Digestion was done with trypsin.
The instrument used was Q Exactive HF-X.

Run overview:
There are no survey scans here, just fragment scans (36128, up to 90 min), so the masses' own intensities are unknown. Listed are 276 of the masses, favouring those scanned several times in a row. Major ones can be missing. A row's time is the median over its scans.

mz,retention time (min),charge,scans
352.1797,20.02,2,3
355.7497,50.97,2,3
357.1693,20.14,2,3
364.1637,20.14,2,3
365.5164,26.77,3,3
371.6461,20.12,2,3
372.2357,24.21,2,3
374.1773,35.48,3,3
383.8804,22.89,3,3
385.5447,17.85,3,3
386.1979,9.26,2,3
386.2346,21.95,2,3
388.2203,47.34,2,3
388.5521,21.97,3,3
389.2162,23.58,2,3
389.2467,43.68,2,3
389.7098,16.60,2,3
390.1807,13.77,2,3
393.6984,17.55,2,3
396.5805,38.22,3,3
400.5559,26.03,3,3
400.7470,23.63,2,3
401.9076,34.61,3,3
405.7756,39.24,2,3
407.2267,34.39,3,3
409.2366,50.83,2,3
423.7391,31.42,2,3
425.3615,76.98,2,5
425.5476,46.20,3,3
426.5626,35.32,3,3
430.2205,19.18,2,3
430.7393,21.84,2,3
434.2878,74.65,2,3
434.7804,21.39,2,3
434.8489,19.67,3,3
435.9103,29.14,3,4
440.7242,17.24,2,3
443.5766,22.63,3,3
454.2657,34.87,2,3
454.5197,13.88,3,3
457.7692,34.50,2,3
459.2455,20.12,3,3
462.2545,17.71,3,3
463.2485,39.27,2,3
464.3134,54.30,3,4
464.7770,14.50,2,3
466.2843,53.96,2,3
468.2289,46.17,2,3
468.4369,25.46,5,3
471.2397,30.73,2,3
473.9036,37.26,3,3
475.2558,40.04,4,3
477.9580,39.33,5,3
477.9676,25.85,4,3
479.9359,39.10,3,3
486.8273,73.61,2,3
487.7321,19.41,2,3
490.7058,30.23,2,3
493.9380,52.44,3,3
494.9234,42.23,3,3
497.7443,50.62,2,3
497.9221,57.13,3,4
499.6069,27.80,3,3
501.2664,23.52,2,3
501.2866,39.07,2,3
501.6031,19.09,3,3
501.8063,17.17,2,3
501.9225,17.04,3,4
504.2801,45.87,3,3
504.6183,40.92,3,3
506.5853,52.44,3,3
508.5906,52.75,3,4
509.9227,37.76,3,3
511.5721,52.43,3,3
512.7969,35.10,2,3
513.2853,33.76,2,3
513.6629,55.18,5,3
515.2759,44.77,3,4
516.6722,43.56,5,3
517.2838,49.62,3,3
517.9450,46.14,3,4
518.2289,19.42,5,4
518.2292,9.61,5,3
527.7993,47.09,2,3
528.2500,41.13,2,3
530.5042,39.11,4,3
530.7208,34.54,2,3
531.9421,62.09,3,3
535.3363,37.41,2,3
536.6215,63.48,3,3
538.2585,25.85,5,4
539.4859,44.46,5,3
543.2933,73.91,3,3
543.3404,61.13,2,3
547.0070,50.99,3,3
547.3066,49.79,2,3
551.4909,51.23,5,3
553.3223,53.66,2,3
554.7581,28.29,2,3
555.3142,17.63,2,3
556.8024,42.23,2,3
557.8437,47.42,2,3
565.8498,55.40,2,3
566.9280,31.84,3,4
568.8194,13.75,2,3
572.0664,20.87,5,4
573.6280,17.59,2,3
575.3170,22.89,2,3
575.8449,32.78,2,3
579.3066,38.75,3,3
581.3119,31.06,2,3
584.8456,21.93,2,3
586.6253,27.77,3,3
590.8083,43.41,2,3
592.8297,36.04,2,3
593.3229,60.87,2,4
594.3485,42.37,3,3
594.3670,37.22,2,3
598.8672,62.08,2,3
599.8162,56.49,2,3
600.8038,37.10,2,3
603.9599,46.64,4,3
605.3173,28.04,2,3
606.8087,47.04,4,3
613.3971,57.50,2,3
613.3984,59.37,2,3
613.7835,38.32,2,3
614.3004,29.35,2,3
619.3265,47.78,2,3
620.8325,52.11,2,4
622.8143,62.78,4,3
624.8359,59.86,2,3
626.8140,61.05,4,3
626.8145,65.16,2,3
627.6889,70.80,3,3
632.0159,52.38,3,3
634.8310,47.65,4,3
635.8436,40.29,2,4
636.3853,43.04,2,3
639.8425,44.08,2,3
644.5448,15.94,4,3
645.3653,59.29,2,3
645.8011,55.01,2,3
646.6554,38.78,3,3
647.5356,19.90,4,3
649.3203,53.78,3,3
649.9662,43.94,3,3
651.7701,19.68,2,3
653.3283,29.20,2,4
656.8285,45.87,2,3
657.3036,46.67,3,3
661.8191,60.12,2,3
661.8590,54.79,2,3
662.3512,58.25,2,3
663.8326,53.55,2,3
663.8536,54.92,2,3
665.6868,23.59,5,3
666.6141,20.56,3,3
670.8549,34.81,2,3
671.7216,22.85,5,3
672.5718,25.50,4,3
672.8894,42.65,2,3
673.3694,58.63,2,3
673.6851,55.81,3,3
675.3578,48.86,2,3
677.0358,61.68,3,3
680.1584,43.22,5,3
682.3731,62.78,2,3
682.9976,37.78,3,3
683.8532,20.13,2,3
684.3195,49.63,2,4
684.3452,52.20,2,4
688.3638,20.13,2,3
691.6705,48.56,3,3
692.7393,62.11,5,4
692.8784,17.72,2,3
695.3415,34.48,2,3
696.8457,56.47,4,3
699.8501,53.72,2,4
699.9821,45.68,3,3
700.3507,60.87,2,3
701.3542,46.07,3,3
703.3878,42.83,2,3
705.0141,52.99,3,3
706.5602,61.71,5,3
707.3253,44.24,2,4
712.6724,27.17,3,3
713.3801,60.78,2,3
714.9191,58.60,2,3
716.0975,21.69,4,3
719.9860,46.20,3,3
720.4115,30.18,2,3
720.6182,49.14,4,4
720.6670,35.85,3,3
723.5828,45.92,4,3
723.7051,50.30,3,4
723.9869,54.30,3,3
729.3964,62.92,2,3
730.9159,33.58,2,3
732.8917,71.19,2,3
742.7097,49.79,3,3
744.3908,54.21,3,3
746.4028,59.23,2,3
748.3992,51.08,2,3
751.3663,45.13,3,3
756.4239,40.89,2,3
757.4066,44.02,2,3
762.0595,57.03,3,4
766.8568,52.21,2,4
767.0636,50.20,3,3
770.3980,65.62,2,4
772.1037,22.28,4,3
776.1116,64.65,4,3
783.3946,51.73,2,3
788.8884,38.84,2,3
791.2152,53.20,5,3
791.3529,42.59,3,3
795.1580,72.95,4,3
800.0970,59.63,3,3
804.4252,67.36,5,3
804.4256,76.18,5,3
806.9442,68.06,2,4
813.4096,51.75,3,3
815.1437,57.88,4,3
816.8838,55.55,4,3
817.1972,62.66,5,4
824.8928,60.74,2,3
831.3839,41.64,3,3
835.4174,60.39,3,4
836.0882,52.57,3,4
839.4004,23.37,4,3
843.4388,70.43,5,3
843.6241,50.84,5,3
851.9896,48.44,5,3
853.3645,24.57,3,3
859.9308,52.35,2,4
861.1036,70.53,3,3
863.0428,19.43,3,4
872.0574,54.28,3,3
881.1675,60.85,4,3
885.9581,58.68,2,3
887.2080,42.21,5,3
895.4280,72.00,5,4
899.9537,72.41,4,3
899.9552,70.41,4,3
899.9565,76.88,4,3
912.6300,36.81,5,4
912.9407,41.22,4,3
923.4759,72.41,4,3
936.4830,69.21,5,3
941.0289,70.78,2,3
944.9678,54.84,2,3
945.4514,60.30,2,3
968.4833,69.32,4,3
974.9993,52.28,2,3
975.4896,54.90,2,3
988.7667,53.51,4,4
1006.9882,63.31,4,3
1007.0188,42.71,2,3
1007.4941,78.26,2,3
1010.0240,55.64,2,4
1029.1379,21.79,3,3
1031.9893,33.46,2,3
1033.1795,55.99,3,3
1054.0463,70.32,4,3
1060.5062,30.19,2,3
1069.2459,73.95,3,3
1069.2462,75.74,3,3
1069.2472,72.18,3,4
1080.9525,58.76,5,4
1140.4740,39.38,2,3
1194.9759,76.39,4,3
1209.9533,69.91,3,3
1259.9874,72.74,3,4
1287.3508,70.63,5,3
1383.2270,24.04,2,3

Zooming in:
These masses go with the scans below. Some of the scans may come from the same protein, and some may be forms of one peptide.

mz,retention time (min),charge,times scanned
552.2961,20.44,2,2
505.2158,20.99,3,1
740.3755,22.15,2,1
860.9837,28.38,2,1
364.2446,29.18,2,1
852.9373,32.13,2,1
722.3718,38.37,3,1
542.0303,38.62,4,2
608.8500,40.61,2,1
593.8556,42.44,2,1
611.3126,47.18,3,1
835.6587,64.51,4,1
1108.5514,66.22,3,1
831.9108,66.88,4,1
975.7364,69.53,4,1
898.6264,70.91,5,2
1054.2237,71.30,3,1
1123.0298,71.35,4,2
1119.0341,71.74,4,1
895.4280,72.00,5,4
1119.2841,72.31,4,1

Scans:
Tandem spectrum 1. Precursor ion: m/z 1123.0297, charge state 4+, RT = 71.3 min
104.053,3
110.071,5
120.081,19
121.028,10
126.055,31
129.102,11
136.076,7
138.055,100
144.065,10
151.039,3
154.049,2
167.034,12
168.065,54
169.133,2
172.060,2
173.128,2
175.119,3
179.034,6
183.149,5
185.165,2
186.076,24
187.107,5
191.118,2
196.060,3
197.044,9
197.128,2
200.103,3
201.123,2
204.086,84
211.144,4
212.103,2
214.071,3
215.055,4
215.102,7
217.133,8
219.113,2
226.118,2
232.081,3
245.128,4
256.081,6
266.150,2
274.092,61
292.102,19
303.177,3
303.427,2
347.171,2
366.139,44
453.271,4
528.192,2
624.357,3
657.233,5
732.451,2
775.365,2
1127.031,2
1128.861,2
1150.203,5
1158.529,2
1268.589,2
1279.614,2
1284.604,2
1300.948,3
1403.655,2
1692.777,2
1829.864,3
Assigned peaks: y1 at 175.119, y2 at 303.177, y5 at 624.357, y11 at 1284.604, y13++ at 775.365, y19++ at 1158.529, b2 at 215.102, b19-H2O++ at 1127.031, a2 at 187.107, imm. M at 104.053, imm. H at 110.071, imm. F at 120.081, imm. Y at 136.076
Possible sequences: {"N(+0.98)VMPFPLLEPFNFHDVFQPFYDMIHQAQQAM(+15.99)DAHLQR": "tentative"}

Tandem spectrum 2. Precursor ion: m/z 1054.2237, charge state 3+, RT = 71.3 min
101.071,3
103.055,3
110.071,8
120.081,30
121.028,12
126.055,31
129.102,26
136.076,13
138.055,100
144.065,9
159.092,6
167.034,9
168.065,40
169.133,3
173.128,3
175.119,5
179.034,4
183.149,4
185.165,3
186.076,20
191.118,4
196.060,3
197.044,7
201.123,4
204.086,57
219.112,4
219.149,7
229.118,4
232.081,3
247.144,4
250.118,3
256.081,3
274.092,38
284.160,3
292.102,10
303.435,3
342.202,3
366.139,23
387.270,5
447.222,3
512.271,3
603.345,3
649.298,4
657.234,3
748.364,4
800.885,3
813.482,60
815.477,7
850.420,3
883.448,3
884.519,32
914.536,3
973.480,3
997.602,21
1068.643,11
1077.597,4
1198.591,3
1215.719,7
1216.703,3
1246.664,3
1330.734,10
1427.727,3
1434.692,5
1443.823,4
Assigned peaks: y1 at 175.119, y3 at 387.270, y5 at 603.345, y7 at 813.482, y8 at 884.519, y9 at 997.602, y10 at 1068.643, y11 at 1215.719, y12 at 1330.734, y13 at 1443.823, b2 at 247.144, b6 at 748.364, b12 at 1434.692, b17++ at 973.480, b14-H2O++ at 800.885, b15-H2O++ at 850.420, a2 at 219.149, int. PSV at 284.160, int. IDFA at 447.222, int. PSVID at 512.271, imm. F at 120.081, imm. W at 159.092
Possible sequences: {"VFSDWLESVKENPSVIDFALAPITDLVR": "confident"}

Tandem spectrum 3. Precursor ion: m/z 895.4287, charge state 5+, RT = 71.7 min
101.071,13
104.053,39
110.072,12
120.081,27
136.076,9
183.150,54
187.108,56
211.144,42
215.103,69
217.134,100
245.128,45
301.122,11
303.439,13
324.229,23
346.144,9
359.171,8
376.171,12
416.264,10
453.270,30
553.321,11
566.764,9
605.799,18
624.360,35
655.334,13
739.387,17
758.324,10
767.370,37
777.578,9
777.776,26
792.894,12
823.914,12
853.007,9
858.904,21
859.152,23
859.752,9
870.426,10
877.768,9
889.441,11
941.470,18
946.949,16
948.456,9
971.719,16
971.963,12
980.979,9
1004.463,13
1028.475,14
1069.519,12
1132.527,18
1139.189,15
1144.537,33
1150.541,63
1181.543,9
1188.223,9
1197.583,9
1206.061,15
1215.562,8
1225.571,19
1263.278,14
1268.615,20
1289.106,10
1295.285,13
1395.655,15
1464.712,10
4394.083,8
Assigned peaks: y3 at 416.264, y4 at 553.321, y5 at 624.360, y6 at 739.387, y7 at 870.426, y8 at 941.470, y9 at 1069.519, y10 at 1197.583, y11 at 1268.615, y13++ at 767.370, y14++ at 823.914, y15++ at 889.441, y16++ at 946.949, y17++ at 1028.475, y19++ at 1150.541, y28+++ at 1144.537, y32+++ at 1295.285, b2 at 215.103, b3 at 346.144, y20-NH3++ at 1206.061, a2 at 187.108, int. PL-CO at 183.150, int. PL at 211.144, int. PF-CO at 217.134, int. PF at 245.128, int. PLL at 324.229, int. PFN at 359.171, int. MPF at 376.171, int. PLLE at 453.270, int. PFNFHD at 758.324, imm. Q at 101.071, imm. M at 104.053, imm. H at 110.072, imm. F at 120.081, imm. Y at 136.076
Possible sequences: {"N(+0.98)VMPFPLLEPFNFHDVFQPFYDMIHQAQQAMDAHLQR": "fairly confident"}

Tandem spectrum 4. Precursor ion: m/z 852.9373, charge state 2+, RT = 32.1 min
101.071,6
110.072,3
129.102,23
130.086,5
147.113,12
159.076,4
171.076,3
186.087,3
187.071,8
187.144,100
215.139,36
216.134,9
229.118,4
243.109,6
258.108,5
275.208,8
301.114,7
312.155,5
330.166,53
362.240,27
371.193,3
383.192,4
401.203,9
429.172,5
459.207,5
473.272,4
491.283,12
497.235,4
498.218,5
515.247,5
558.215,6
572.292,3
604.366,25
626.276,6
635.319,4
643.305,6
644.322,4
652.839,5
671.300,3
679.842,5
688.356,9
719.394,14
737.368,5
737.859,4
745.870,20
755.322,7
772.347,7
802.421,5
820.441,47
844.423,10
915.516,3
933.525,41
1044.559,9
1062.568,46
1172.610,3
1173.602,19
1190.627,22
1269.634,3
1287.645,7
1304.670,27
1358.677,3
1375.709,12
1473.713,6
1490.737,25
Assigned peaks: y1 at 147.113, y2 at 275.208, y3 at 362.240, y4 at 491.283, y5 at 604.366, y6 at 719.394, y7 at 820.441, y8 at 933.525, y9 at 1062.568, y10 at 1190.627, y11 at 1304.670, y11++ at 652.839, y12 at 1375.709, y12++ at 688.356, y13 at 1490.737, y13++ at 745.870, b2 at 215.139, b3 at 330.166, b4 at 401.203, b5 at 515.247, b6 at 643.305, b7 at 772.347, y1-H2O at 129.102, y1-NH3 at 130.086, y4-H2O at 473.272, y8-H2O at 915.516, y9-H2O at 1044.559, y10-H2O at 1172.610, y10-NH3 at 1173.602, y11-NH3 at 1287.645, y11-NH3++ at 644.322, y12-NH3 at 1358.677, y12-NH3++ at 679.842, y13-NH3 at 1473.713, b3-H2O at 312.155, b4-H2O at 383.192, b5-H2O at 497.235, b5-NH3 at 498.218, b6-NH3 at 626.276, b7-NH3 at 755.322, a2 at 187.144, precursor-NH3++ at 844.423, int. DA-CO at 159.076, int. AN at 186.087, int. DA at 187.071, int. SK at 216.134, int. LD at 229.118, int. NQ at 243.109, int. QE at 258.108, int. DAN at 301.114, int. QEI at 371.193, int. DANQ at 429.172, int. EITD at 459.207, imm. Q at 101.071
Possible sequences: {"TLDANQEITDLESKK": "confident"}

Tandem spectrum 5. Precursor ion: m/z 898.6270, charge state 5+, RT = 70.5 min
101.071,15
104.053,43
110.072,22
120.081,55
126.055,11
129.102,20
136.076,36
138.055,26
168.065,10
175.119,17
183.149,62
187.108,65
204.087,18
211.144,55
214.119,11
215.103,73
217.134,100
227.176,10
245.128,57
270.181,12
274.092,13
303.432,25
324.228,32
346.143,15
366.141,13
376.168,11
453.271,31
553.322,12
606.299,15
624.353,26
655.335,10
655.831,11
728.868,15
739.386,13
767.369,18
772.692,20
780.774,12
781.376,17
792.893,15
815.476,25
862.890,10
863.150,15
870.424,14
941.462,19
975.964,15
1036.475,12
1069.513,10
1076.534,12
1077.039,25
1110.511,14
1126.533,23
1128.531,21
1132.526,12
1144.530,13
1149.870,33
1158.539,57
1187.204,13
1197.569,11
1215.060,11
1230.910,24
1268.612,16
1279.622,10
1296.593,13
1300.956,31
Compared with scan 3, this peptide measures about 15.99 Da heavier. Shared peaks include scan 3's y5, y6, y7, y8, y9, y10, y11 and y13++. Shifted by that mass, divided by the ion's charge: scan 3's y17++ to 1036.475, y19++ to 1158.539, y28+++ to 1149.870.
Assigned peaks: y1 at 175.119, y4 at 553.322, y5 at 624.353, y6 at 739.386, y7 at 870.424, y8 at 941.462, y9 at 1069.513, y10 at 1197.569, y11 at 1268.612, y13++ at 767.369, y17++ at 1036.475, y19++ at 1158.539, y19+++ at 772.692, y28+++ at 1149.870, b2 at 215.103, b3 at 346.143, y19-CH4SO++ at 1126.533, a2 at 187.108, int. PLL at 324.228, int. MPF at 376.168, int. PLLE at 453.271, imm. Q at 101.071, imm. M at 104.053, imm. H at 110.072, imm. F at 120.081, imm. Y at 136.076
Possible sequences: {"N(+0.98)VMPFPLLEPFNFHDVFQPFYDM(+15.99)IHQAQQAMDAHLQR": "fairly confident"}

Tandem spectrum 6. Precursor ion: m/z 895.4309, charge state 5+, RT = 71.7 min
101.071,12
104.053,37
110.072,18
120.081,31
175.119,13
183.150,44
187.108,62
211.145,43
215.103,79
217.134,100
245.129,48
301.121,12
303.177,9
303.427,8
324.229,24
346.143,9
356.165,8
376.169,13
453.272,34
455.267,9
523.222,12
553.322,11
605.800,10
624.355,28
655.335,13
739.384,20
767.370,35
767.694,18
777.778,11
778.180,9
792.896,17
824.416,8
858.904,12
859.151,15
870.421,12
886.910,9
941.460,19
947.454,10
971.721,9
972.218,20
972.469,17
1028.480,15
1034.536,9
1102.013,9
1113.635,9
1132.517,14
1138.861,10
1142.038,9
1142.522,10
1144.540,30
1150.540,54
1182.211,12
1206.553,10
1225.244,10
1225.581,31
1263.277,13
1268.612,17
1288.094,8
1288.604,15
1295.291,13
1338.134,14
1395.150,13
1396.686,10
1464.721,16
Same precursor as scan 3 and at about the same time. The peaks in common include that scan's y7, y8, y11, y13++, y17++, y19++, y28+++ and y32+++.
Assigned peaks: y1 at 175.119, y2 at 303.177, y4 at 553.322, y5 at 624.355, y6 at 739.384, y7 at 870.421, y8 at 941.460, y11 at 1268.612, y12 at 1396.686, y13++ at 767.370, y17++ at 1028.480, y18++ at 1102.013, y19++ at 1150.540, y21++ at 1288.094, y23++ at 1395.150, y28+++ at 1144.540, y30+++ at 1225.244, y32+++ at 1295.291, b2 at 215.103, b3 at 346.143, y19-NH3++ at 1142.038, a2 at 187.108, int. PL-CO at 183.150, int. PL at 211.145, int. PF-CO at 217.134, int. PF at 245.129, int. PLL at 324.229, int. MPF at 376.169, int. PLLE at 453.272, int. PFPL at 455.267, int. PFYD at 523.222, imm. Q at 101.071, imm. M at 104.053, imm. H at 110.072, imm. F at 120.081, y30+++ 13C at 1225.581, y21++ 13C at 1288.604
Possible sequences: {"N(+0.98)VMPFPLLEPFNFHDVFQPFYDMIHQAQQAMDAHLQR": "fairly confident"}

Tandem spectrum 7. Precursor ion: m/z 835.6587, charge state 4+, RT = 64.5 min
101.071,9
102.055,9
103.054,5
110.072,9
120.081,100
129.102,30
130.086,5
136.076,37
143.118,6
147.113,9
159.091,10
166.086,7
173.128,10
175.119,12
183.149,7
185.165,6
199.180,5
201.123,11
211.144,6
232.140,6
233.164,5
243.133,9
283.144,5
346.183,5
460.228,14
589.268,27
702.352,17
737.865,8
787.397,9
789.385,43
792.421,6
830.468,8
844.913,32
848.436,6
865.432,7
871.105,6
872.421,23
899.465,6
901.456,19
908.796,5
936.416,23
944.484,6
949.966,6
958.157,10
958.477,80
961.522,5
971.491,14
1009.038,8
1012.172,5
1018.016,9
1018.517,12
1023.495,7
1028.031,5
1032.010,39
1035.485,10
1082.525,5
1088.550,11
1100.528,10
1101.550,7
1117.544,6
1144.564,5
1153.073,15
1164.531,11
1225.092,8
Assigned peaks: y1 at 175.119, y2 at 232.140, y3 at 346.183, y4 at 460.228, y5 at 589.268, y6 at 702.352, y7 at 789.385, y8 at 936.416, y9 at 1035.485, y10 at 1164.531, b7 at 848.436, b8 at 961.522, b13++ at 737.865, b14++ at 787.397, b15++ at 844.913, b16++ at 901.456, b17++ at 958.477, b18++ at 1032.010, b19++ at 1088.550, b20++ at 1153.073, y8-CH4SO at 872.421, y9-CH4SO at 971.491, y10-CH4SO at 1100.528, b17-NH3++ at 949.966, b18-NH3++ at 1023.495, b20-NH3++ at 1144.564, int. SL-CO at 173.128, int. PL-CO at 183.149, int. SL at 201.123, int. PL at 211.144, int. LE at 243.133, imm. E at 102.055, imm. H at 110.072, imm. F at 120.081, imm. Y at 136.076
Possible sequences: {"GRFPLYNLGFGHDVDLNFLEVM(+15.99)SLENNGR": "confident"}

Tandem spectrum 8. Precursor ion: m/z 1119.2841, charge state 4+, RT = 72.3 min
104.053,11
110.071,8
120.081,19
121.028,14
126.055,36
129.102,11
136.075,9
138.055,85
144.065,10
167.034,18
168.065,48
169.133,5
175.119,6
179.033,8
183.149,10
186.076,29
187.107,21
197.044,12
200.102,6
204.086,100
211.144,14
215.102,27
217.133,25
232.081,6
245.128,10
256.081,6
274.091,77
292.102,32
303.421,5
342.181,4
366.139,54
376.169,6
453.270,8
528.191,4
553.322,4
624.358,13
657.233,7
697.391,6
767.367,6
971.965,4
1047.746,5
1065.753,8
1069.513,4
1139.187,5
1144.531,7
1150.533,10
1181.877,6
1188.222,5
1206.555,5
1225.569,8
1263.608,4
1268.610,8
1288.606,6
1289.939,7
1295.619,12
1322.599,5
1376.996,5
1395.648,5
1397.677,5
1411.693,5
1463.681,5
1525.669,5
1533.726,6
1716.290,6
Assigned peaks: y1 at 175.119, y4 at 553.322, y5 at 624.358, y9 at 1069.513, y11 at 1268.610, y13 at 1533.726, y13++ at 767.367, y19++ at 1150.533, y24++ at 1463.681, y28++ at 1716.290, y28+++ at 1144.531, b2 at 215.102, a2 at 187.107, imm. M at 104.053, imm. H at 110.071, imm. F at 120.081, imm. Y at 136.075
Possible sequences: {"N(+0.98)VMPFPLLEPFNFHDVFQPFYDMIHQAQQAMDAHLQR at M+1": "fairly confident"}

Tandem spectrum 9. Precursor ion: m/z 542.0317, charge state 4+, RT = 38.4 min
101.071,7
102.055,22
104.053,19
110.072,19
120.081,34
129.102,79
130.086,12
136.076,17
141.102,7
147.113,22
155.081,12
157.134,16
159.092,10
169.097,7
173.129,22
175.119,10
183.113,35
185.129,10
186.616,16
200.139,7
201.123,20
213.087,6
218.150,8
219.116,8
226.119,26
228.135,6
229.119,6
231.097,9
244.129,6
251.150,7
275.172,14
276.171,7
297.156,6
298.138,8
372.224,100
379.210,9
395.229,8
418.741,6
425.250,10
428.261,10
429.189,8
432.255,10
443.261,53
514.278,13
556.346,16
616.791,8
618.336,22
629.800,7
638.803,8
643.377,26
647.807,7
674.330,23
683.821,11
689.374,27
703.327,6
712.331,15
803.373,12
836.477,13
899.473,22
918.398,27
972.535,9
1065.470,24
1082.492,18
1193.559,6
Assigned peaks: y1 at 147.113, y2 at 218.150, y3 at 275.172, y4 at 372.224, y4++ at 186.616, y5 at 443.261, y6 at 556.346, y7 at 643.377, y10 at 972.535, b4 at 428.261, b6 at 674.330, b7 at 803.373, b8 at 918.398, b9 at 1065.470, b10 at 1193.559, b11++ at 647.807, b12++ at 712.331, y1-H2O at 129.102, y1-NH3 at 130.086, y2-H2O at 200.139, y2-NH3 at 201.123, b11-H2O++ at 638.803, b12-H2O++ at 703.327, int. AP-CO at 141.102, int. PG at 155.081, int. AL-CO at 157.134, int. AP at 169.097, int. AL at 185.129, int. TE-H2O at 213.087, int. APG at 226.119, int. LD at 229.119, int. TE at 231.097, int. FK at 276.171, int. APGA at 297.156, imm. E at 102.055, imm. M at 104.053, imm. F at 120.081
Possible sequences: {"SRALDMEDFKTEVSIAPGAK": "fairly confident"}

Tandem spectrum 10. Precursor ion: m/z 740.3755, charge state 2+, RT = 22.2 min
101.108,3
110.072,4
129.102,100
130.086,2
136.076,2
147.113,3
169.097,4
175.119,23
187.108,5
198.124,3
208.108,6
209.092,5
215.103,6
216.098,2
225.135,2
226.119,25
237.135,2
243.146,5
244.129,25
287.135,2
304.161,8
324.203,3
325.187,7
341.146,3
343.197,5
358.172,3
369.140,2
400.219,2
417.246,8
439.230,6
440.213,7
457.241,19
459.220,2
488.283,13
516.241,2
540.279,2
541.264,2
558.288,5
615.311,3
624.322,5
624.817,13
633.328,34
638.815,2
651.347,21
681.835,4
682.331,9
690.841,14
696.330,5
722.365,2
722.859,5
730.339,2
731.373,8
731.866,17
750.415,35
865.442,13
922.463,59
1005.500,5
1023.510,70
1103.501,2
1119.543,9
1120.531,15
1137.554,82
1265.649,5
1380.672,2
Assigned peaks: y1 at 175.119, y2 at 304.161, y3 at 417.246, y4 at 488.283, y5 at 651.347, y6 at 750.415, y7 at 865.442, y8 at 922.463, y9 at 1023.510, y10 at 1137.554, y11 at 1265.649, y11++ at 633.328, y12 at 1380.672, y12++ at 690.841, b2 at 215.103, b3 at 343.197, b4 at 457.241, b5 at 558.288, b6 at 615.311, b7 at 730.339, y2-NH3 at 287.135, y3-NH3 at 400.219, y9-H2O at 1005.500, y10-H2O at 1119.543, y10-NH3 at 1120.531, y11-H2O++ at 624.322, y11-NH3++ at 624.817, y12-H2O++ at 681.835, y12-NH3++ at 682.331, b3-H2O at 325.187, b4-H2O at 439.230, b4-NH3 at 440.213, b5-H2O at 540.279, b5-NH3 at 541.264, a2 at 187.108, precursor-H2O++ at 731.373, precursor-NH3++ at 731.866, int. NT at 216.098, int. KN at 243.146, int. DK at 244.129, int. DKN at 358.172, int. DKNT at 459.220, imm. K at 101.108, imm. Y at 136.076
Possible sequences: {"VDKNTGDVYALER": "confident"}

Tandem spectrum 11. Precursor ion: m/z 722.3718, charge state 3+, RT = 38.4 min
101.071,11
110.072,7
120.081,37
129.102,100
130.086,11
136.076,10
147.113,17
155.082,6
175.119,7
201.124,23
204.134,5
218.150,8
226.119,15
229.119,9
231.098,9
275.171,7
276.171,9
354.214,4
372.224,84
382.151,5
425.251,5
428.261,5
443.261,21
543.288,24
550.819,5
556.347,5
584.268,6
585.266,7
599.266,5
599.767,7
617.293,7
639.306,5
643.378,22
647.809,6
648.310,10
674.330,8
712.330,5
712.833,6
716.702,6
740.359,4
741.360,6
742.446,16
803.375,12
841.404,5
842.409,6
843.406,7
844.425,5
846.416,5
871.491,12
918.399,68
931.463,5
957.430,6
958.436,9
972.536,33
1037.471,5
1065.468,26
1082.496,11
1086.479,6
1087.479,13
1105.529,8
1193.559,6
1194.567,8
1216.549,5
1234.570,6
Same neutral mass as scan 9, at another charge and at about the same time. Shared peaks include scan 9's y1, y2, y3, y4, y5, y6, y7 and y10.
Assigned peaks: y1 at 147.113, y2 at 218.150, y3 at 275.171, y4 at 372.224, y5 at 443.261, y6 at 556.347, y7 at 643.378, y8 at 742.446, y9 at 871.491, y10 at 972.536, y11++ at 550.819, b4 at 428.261, b5 at 543.288, b6 at 674.330, b7 at 803.375, b8 at 918.399, b9 at 1065.468, b10 at 1193.559, b11++ at 647.809, b12++ at 712.330, y1-H2O at 129.102, y1-NH3 at 130.086, y2-NH3 at 201.124, y4-H2O at 354.214, a9 at 1037.471, int. PG at 155.082, int. APG at 226.119, int. LD at 229.119, int. TE at 231.098, int. FK at 276.171, imm. F at 120.081, b11++ 13C at 648.310, b12++ 13C at 712.833, b10 13C at 1194.567
Possible sequences: {"SRALDMEDFKTEVSIAPGAK": "confident"}

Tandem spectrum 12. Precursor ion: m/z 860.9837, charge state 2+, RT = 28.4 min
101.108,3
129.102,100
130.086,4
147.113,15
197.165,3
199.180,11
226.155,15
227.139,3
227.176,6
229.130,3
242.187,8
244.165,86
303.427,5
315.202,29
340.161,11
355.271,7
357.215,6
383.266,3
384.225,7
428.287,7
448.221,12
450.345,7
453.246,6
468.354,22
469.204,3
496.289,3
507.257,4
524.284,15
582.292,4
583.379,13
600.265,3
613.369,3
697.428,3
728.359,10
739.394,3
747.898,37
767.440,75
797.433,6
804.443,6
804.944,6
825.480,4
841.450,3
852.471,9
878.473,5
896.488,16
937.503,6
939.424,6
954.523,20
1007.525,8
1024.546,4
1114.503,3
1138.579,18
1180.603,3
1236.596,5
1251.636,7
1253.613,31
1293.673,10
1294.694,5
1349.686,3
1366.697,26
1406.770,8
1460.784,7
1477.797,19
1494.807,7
Assigned peaks: y1 at 147.113, y2 at 244.165, y3 at 315.202, y4 at 428.287, y6 at 613.369, y8 at 767.440, y8++ at 384.225, y9 at 896.488, y10 at 1024.546, y11 at 1138.579, y12 at 1253.613, y13 at 1366.697, y14 at 1494.807, y14++ at 747.898, y15++ at 804.443, b2 at 227.176, b3 at 355.271, b4 at 468.354, b5 at 583.379, b6 at 697.428, b7 at 825.480, b8 at 954.523, b12 at 1293.673, b13 at 1406.770, b14 at 1477.797, b14++ at 739.394, y1-H2O at 129.102, y1-NH3 at 130.086, y2-H2O at 226.155, y2-NH3 at 227.139, y9-H2O at 878.473, y10-NH3 at 1007.525, y12-NH3 at 1236.596, y13-NH3 at 1349.686, b4-H2O at 450.345, b8-NH3 at 937.503, b14-NH3 at 1460.784, a2 at 199.180, precursor-NH3++ at 852.471, int. LK at 242.187, int. PGGQ at 340.161, int. KLD at 357.215, int. PGGQI at 453.246, int. NQEP at 469.204, int. PGGQIA at 524.284, imm. K at 101.108, y15++ 13C at 804.944
Possible sequences: {"LLKLDNQEPGGQIAPK": "confident"}

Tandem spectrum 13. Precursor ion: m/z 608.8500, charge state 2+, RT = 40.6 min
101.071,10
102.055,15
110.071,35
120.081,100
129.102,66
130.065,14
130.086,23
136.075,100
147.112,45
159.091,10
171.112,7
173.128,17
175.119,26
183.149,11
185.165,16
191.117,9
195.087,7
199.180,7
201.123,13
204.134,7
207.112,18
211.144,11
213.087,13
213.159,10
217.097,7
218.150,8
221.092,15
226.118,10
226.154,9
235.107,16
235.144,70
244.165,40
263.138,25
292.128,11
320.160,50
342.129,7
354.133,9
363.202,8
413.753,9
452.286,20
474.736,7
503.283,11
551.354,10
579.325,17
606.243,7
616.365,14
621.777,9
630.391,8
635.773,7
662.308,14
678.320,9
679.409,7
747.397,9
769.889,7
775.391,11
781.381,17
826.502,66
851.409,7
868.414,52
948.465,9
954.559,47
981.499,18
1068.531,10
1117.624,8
Assigned peaks: y1 at 147.112, y4 at 503.283, y5 at 616.365, y7 at 826.502, y7++ at 413.753, y9 at 954.559, y10 at 1117.624, b2 at 263.138, b3 at 320.160, y1-H2O at 129.102, y1-NH3 at 130.086, a2 at 235.144, int. GAP at 226.118, int. YGA at 292.128, int. PLLQ at 452.286, int. PLLQV at 551.354, imm. Q at 101.071, imm. E at 102.055, imm. Y at 136.075
Possible sequences: {"VYGAPLLQVEK": "confident"}

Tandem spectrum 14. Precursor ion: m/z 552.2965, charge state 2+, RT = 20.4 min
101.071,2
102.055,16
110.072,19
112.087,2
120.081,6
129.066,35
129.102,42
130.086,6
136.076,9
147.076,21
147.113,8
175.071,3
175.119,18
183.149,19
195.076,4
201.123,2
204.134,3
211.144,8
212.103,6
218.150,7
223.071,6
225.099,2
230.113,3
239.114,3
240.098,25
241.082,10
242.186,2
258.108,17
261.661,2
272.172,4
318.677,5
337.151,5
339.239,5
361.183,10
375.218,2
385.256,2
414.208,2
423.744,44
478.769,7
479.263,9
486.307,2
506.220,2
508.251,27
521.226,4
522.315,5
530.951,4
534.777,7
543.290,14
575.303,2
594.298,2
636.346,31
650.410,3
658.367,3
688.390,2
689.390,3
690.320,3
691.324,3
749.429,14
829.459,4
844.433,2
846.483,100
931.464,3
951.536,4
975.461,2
Assigned peaks: y1 at 147.113, y2 at 204.134, y7 at 846.483, y7++ at 423.744, b2 at 258.108, b3 at 414.208, y1-H2O at 129.102, y1-NH3 at 130.086, y7-NH3 at 829.459, y8-H2O++ at 479.263, b2-H2O at 240.098, b2-NH3 at 241.082, a1 at 101.071, a2 at 230.113, precursor-H2O++ at 543.290, imm. E at 102.055, imm. R-NH3 at 112.087
Possible sequences: {"QERLLEMGK": "leaning"}

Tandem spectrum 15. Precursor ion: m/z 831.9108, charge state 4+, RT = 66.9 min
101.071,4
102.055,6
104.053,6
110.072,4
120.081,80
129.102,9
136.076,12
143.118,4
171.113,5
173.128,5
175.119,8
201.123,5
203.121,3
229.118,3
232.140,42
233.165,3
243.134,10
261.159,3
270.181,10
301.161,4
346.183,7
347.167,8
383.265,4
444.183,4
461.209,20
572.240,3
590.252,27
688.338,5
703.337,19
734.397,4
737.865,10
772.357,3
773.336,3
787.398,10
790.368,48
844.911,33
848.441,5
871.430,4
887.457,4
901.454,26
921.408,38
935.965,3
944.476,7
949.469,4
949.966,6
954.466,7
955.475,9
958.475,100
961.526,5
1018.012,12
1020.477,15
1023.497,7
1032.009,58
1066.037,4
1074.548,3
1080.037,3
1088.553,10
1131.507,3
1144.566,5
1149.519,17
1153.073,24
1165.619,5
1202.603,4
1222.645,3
Against scan 7, the neutral mass is about 14.99 Da lighter. Shared peaks include that scan's b15++, b16++, b17++, b18++, b19++, b20++, y1 and y2. Shifted by that mass: scan 7's y8 to 921.408, y9 to 1020.477, y10 to 1149.519.
Assigned peaks: y1 at 175.119, y2 at 232.140, y3 at 347.167, y4 at 461.209, y5 at 590.252, y6 at 703.337, y7 at 790.368, y8 at 921.408, y9 at 1020.477, y10 at 1149.519, b6 at 734.397, b7 at 848.441, b8 at 961.526, b10 at 1165.619, b11 at 1222.645, b13++ at 737.865, b14++ at 787.398, b15++ at 844.911, b16++ at 901.454, b17++ at 958.475, b18++ at 1032.009, b18+++ at 688.338, b19++ at 1088.553, b20++ at 1153.073, b21++ at 1202.603, b25+++ at 955.475, y4-NH3 at 444.183, y5-H2O at 572.240, y7-H2O at 772.357, y7-NH3 at 773.336, y10-H2O at 1131.507, b17-H2O++ at 949.469, b17-NH3++ at 949.966, b18-NH3++ at 1023.497, b19-NH3++ at 1080.037, b20-NH3++ at 1144.566, int. LG-CO at 143.118, int. LG at 171.113, int. SL-CO at 173.128, int. SL at 201.123, int. DL at 229.118, int. FL-CO at 233.165, int. LE at 243.134, int. FL at 261.159, imm. E at 102.055, imm. M at 104.053, imm. H at 110.072, imm. F at 120.081, imm. Y at 136.076
Possible sequences: {"GRFPLYNLGFGHDVDLNFLEVMSLENN(+0.98)GR": "confident"}

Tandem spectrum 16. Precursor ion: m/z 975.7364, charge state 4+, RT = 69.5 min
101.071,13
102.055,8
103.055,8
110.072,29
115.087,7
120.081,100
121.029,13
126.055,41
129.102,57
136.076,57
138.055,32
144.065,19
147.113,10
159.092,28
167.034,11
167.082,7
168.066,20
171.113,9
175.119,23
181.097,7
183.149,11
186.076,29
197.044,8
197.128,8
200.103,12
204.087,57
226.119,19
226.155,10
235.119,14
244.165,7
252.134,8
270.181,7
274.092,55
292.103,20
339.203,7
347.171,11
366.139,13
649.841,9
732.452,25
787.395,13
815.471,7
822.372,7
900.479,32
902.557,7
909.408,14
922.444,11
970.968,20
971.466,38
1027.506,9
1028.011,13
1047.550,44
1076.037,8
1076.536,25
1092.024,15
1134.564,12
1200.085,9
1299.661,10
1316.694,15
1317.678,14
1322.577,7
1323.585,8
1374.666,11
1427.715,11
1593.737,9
Assigned peaks: y1 at 175.119, y7 at 822.372, y8 at 909.408, y11 at 1322.577, y14 at 1593.737, y16++ at 922.444, y17++ at 970.968, y18++ at 1027.506, b7 at 787.395, b8 at 900.479, b9 at 1047.550, b12 at 1316.694, b25++ at 1427.715, b12-NH3 at 1299.661, b12-H2O++ at 649.841, precursor-NH3++++ at 971.466, imm. E at 102.055, imm. H at 110.072, imm. F at 120.081, imm. W at 159.092, y18++ 13C at 1028.011, y11 13C at 1323.585
Possible sequences: {"DSRVDTILFPTAWMNVLPHLSAIEFHSAWAMGMR": "fairly confident"}

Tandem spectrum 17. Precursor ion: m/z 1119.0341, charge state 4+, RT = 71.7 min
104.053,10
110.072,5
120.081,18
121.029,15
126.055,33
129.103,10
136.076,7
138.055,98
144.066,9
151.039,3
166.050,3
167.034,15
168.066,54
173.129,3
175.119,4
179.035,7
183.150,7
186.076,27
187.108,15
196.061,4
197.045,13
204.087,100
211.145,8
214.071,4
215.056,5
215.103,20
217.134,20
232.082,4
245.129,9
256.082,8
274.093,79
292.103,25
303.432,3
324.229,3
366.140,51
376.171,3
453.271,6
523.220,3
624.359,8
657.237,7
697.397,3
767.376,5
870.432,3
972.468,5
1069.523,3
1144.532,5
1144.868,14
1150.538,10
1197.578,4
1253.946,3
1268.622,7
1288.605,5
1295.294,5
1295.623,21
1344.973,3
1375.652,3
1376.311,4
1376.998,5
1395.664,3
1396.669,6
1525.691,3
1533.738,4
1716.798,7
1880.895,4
Assigned peaks: y1 at 175.119, y5 at 624.359, y7 at 870.432, y9 at 1069.523, y10 at 1197.578, y11 at 1268.622, y12 at 1396.669, y13 at 1533.738, y13++ at 767.376, y19++ at 1150.538, y21++ at 1288.605, y23++ at 1395.664, y28++ at 1716.798, y28+++ at 1144.868, y32+++ at 1295.623, y34+++ at 1376.998, b16-NH3 at 1880.895, imm. M at 104.053, imm. H at 110.072, imm. F at 120.081, imm. Y at 136.076
Possible sequences: {"NVMPFPLLEPFNFHDVFQ(+0.98)PFYDMIHQAQQAMDAHLQR": "tentative", "N(+0.98)VMPFPLLEPFNFHDVFQPFYDMIHQAQQAMDAHLQR": "doubtful", "NVMPFPLLEPFN(+0.98)FHDVFQPFYDMIHQAQQAMDAHLQR": "doubtful"}

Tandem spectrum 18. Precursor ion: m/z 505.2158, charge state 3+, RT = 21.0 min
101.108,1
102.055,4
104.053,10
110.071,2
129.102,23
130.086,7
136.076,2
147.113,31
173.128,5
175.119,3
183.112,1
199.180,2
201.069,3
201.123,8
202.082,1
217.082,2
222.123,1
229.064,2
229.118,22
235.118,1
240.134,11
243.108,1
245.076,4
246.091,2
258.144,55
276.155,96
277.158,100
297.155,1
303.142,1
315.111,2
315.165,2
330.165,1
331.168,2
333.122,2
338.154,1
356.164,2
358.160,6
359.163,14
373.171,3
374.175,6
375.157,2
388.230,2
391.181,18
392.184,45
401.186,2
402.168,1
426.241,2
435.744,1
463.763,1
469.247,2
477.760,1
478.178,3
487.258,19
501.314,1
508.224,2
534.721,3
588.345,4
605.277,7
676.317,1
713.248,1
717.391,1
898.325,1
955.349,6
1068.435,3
Assigned peaks: y2 at 243.108, y4 at 508.224, y5 at 605.277, y5++ at 303.142, y6 at 676.317, y7 at 898.325, y8 at 955.349, y8++ at 478.178, y9 at 1068.435, y9++ at 534.721, b2 at 246.091, b3 at 333.122, b2-NH3 at 229.064, b3-H2O at 315.111, imm. M at 104.053, imm. H at 110.071
Possible sequences: {"MNSLLGC(+119.00)APHQHS": "tentative"}

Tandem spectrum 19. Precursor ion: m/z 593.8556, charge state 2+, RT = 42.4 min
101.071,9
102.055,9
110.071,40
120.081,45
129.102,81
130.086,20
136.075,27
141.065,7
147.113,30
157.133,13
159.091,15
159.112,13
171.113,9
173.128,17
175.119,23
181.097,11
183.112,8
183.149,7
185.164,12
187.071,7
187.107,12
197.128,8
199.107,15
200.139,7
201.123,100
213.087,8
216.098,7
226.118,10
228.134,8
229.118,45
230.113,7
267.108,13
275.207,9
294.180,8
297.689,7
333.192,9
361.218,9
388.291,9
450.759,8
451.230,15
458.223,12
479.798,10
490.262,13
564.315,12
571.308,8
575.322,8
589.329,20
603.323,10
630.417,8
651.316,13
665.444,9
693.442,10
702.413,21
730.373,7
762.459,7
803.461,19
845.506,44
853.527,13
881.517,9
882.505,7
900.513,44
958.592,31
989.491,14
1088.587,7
Assigned peaks: y1 at 147.113, y2 at 275.207, y3 at 388.291, y5 at 630.417, y7 at 845.506, y8 at 958.592, y8++ at 479.798, b2 at 229.118, y1-H2O at 129.102, y1-NH3 at 130.086, a2 at 201.123, int. SQLE at 458.223, imm. Q at 101.071, imm. E at 102.055
Possible sequences: {"DILSQLEIKK": "confident"}

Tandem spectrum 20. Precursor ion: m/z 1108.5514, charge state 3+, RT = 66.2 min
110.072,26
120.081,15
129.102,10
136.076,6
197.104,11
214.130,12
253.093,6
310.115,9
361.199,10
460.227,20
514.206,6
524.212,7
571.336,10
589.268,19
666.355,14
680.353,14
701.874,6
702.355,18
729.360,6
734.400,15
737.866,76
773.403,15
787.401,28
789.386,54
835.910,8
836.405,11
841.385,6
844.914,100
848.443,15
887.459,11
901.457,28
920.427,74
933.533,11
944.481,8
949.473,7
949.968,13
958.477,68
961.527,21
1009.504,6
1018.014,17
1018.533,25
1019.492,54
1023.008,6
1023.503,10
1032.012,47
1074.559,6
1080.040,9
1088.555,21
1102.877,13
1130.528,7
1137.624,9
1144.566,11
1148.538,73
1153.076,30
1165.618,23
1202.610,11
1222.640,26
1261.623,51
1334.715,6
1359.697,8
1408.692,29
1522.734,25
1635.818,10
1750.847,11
Against scan 15, the neutral mass is about 0.98 Da lighter. Shared peaks include scan 15's b14++, b15++, b16++, b17++, b18++, b19++, b20++ and b21++. Moved by the same mass: that scan's y4 to 460.227, y5 to 589.268, y6 to 702.355, y7 to 789.386, y8 to 920.427.
Assigned peaks: y4 at 460.227, y5 at 589.268, y6 at 702.355, y7 at 789.386, y8 at 920.427, y9 at 1019.492, y10 at 1148.538, y11 at 1261.623, y12 at 1408.692, y13 at 1522.734, y14 at 1635.818, y15 at 1750.847, b2 at 214.130, b3 at 361.199, b5 at 571.336, b6 at 734.400, b7 at 848.443, b8 at 961.527, b10 at 1165.618, b11 at 1222.640, b12 at 1359.697, b12++ at 680.353, b13++ at 737.866, b14++ at 787.401, b15++ at 844.914, b16++ at 901.457, b17++ at 958.477, b18++ at 1032.012, b19++ at 1088.555, b20++ at 1153.076, b21++ at 1202.610, y10-H2O at 1130.528, b2-NH3 at 197.104, b13-NH3++ at 729.360, b15-H2O++ at 835.910, b15-NH3++ at 836.405, b17-H2O++ at 949.473, b17-NH3++ at 949.968, b18-H2O++ at 1023.008, b18-NH3++ at 1023.503, b19-NH3++ at 1080.040, b20-NH3++ at 1144.566, a8 at 933.533, a10 at 1137.624, precursor-NH3+++ at 1102.877, int. HD at 253.093, int. GHD at 310.115, imm. H at 110.072, imm. F at 120.081, imm. Y at 136.076
Possible sequences: {"GRFPLYNLGFGHDVDLNFLEVMSLENNGR": "confident"}

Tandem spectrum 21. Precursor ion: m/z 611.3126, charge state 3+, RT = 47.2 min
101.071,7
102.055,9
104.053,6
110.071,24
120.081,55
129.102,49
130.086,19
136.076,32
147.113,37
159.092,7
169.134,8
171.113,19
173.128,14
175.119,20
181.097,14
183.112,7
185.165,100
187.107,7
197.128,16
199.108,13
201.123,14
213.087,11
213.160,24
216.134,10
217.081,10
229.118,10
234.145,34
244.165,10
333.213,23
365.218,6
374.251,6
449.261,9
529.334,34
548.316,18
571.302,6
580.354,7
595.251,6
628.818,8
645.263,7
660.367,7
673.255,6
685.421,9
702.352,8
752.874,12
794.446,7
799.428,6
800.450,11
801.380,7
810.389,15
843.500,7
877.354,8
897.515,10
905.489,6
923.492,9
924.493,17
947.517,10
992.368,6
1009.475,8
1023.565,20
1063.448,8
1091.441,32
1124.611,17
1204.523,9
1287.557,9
Assigned peaks: y1 at 147.113, y2 at 234.145, y3 at 333.213, y5 at 529.334, y7 at 685.421, y8 at 800.450, y9 at 947.517, y11++ at 571.302, y12++ at 628.818, y13++ at 702.352, y14++ at 752.874, y15++ at 810.389, b2 at 213.160, b11 at 1204.523, y1-H2O at 129.102, y1-NH3 at 130.086, y2-H2O at 216.134, y15-H2O++ at 801.380, a2 at 185.165, int. VP-CO at 169.134, int. VS at 187.107, int. VP at 197.128, int. LD-CO at 201.123, int. DT at 217.081, int. LD at 229.118, imm. H at 110.071, imm. F at 120.081
Possible sequences: {"VLDTFDGHFDGVPVVSK": "confident"}

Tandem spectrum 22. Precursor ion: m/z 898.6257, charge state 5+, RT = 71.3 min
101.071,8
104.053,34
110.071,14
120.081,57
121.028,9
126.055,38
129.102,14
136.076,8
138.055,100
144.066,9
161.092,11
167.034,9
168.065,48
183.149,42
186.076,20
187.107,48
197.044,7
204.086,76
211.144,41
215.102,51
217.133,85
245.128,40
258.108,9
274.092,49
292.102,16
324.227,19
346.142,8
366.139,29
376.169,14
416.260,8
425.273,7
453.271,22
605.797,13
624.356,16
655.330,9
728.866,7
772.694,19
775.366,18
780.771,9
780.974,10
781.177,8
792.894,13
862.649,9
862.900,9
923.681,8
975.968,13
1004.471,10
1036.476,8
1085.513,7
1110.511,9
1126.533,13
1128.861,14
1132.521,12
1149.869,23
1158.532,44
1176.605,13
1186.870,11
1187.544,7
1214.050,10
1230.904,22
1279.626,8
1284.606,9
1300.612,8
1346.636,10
The same precursor as scan 5. A modification may sit on another residue here, which would move the fragments between the two sites. Shared peaks include scan 5's b2, b3, y5, y17++, y19++, y19+++ and y28+++.
Assigned peaks: y3 at 416.260, y5 at 624.356, y9 at 1085.513, y11 at 1284.606, y13++ at 775.366, y17++ at 1036.476, y19++ at 1158.532, y19+++ at 772.694, y28+++ at 1149.869, y32+++ at 1300.612, b2 at 215.102, b3 at 346.142, y17-CH4SO++ at 1004.471, y19-CH4SO++ at 1126.533, y20-NH3++ at 1214.050, a2 at 187.107, int. PLL at 324.227, int. MPF at 376.169, int. PLLE at 453.271, imm. Q at 101.071, imm. M at 104.053, imm. H at 110.071, imm. F at 120.081, imm. Y at 136.076
Possible sequences: {"N(+0.98)VMPFPLLEPFNFHDVFQPFYDMIHQAQQAM(+15.99)DAHLQR": "fairly confident"}

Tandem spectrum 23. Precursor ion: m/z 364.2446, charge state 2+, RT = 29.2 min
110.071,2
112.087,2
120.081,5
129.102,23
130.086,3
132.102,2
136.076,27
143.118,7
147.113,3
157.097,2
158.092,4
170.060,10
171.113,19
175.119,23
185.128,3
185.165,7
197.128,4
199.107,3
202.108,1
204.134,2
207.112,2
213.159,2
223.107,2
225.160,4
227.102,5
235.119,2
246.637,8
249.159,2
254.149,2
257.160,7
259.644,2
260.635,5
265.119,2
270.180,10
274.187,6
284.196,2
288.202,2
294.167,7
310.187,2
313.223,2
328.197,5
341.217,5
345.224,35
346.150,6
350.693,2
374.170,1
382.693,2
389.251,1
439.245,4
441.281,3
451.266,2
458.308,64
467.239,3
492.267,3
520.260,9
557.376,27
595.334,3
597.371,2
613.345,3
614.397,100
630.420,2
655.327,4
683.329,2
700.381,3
Assigned peaks: y1 at 175.119, y2 at 274.187, y3 at 345.224, y4 at 458.308, y5 at 557.376, y6 at 614.397, b2 at 171.113, b3 at 270.180, y1-NH3 at 158.092, y2-NH3 at 257.160, y3-NH3 at 328.197, y4-NH3 at 441.281, y6-NH3 at 597.371, a2 at 143.118, int. GV-CO at 129.102, int. GV at 157.097, int. LA at 185.128, int. VL-CO at 185.165, int. VL at 213.159, int. VLA at 284.196, int. GVLA at 341.217, imm. R-NH3 at 112.087
Possible sequences: {"LGVLAVR": "fairly confident"}

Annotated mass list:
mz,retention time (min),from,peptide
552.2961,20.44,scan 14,QERLLEMGK (uncertain)
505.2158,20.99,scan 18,MNSLLGC(+119.00)APHQHS (only a guess)
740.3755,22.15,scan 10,VDKNTGDVYALER
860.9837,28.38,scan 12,LLKLDNQEPGGQIAPK
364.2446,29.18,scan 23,LGVLAVR
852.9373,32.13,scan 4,TLDANQEITDLESKK
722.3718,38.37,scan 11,SRALDMEDFKTEVSIAPGAK
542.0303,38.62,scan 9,SRALDMEDFKTEVSIAPGAK
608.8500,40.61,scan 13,VYGAPLLQVEK
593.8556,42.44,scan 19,DILSQLEIKK
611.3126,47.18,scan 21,VLDTFDGHFDGVPVVSK
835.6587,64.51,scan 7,GRFPLYNLGFGHDVDLNFLEVM(+15.99)SLENNGR
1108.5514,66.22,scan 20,GRFPLYNLGFGHDVDLNFLEVMSLENNGR
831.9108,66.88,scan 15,GRFPLYNLGFGHDVDLNFLEVMSLENN(+0.98)GR
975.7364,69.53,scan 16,DSRVDTILFPTAWMNVLPHLSAIEFHSAWAMGMR
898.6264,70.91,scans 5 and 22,N(+0.98)VMPFPLLEPFNFHDVFQPFYDMIHQAQQAM(+15.99)DAHLQR
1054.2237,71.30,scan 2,VFSDWLESVKENPSVIDFALAPITDLVR
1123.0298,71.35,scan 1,N(+0.98)VMPFPLLEPFNFHDVFQPFYDMIHQAQQAM(+15.99)DAHLQR (uncertain)
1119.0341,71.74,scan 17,NVMPFPLLEPFNFHDVFQ(+0.98)PFYDMIHQAQQAMDAHLQR (site uncertain)
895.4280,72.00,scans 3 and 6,N(+0.98)VMPFPLLEPFNFHDVFQPFYDMIHQAQQAMDAHLQR
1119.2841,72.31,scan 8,N(+0.98)VMPFPLLEPFNFHDVFQPFYDMIHQAQQAMDAHLQR at M+1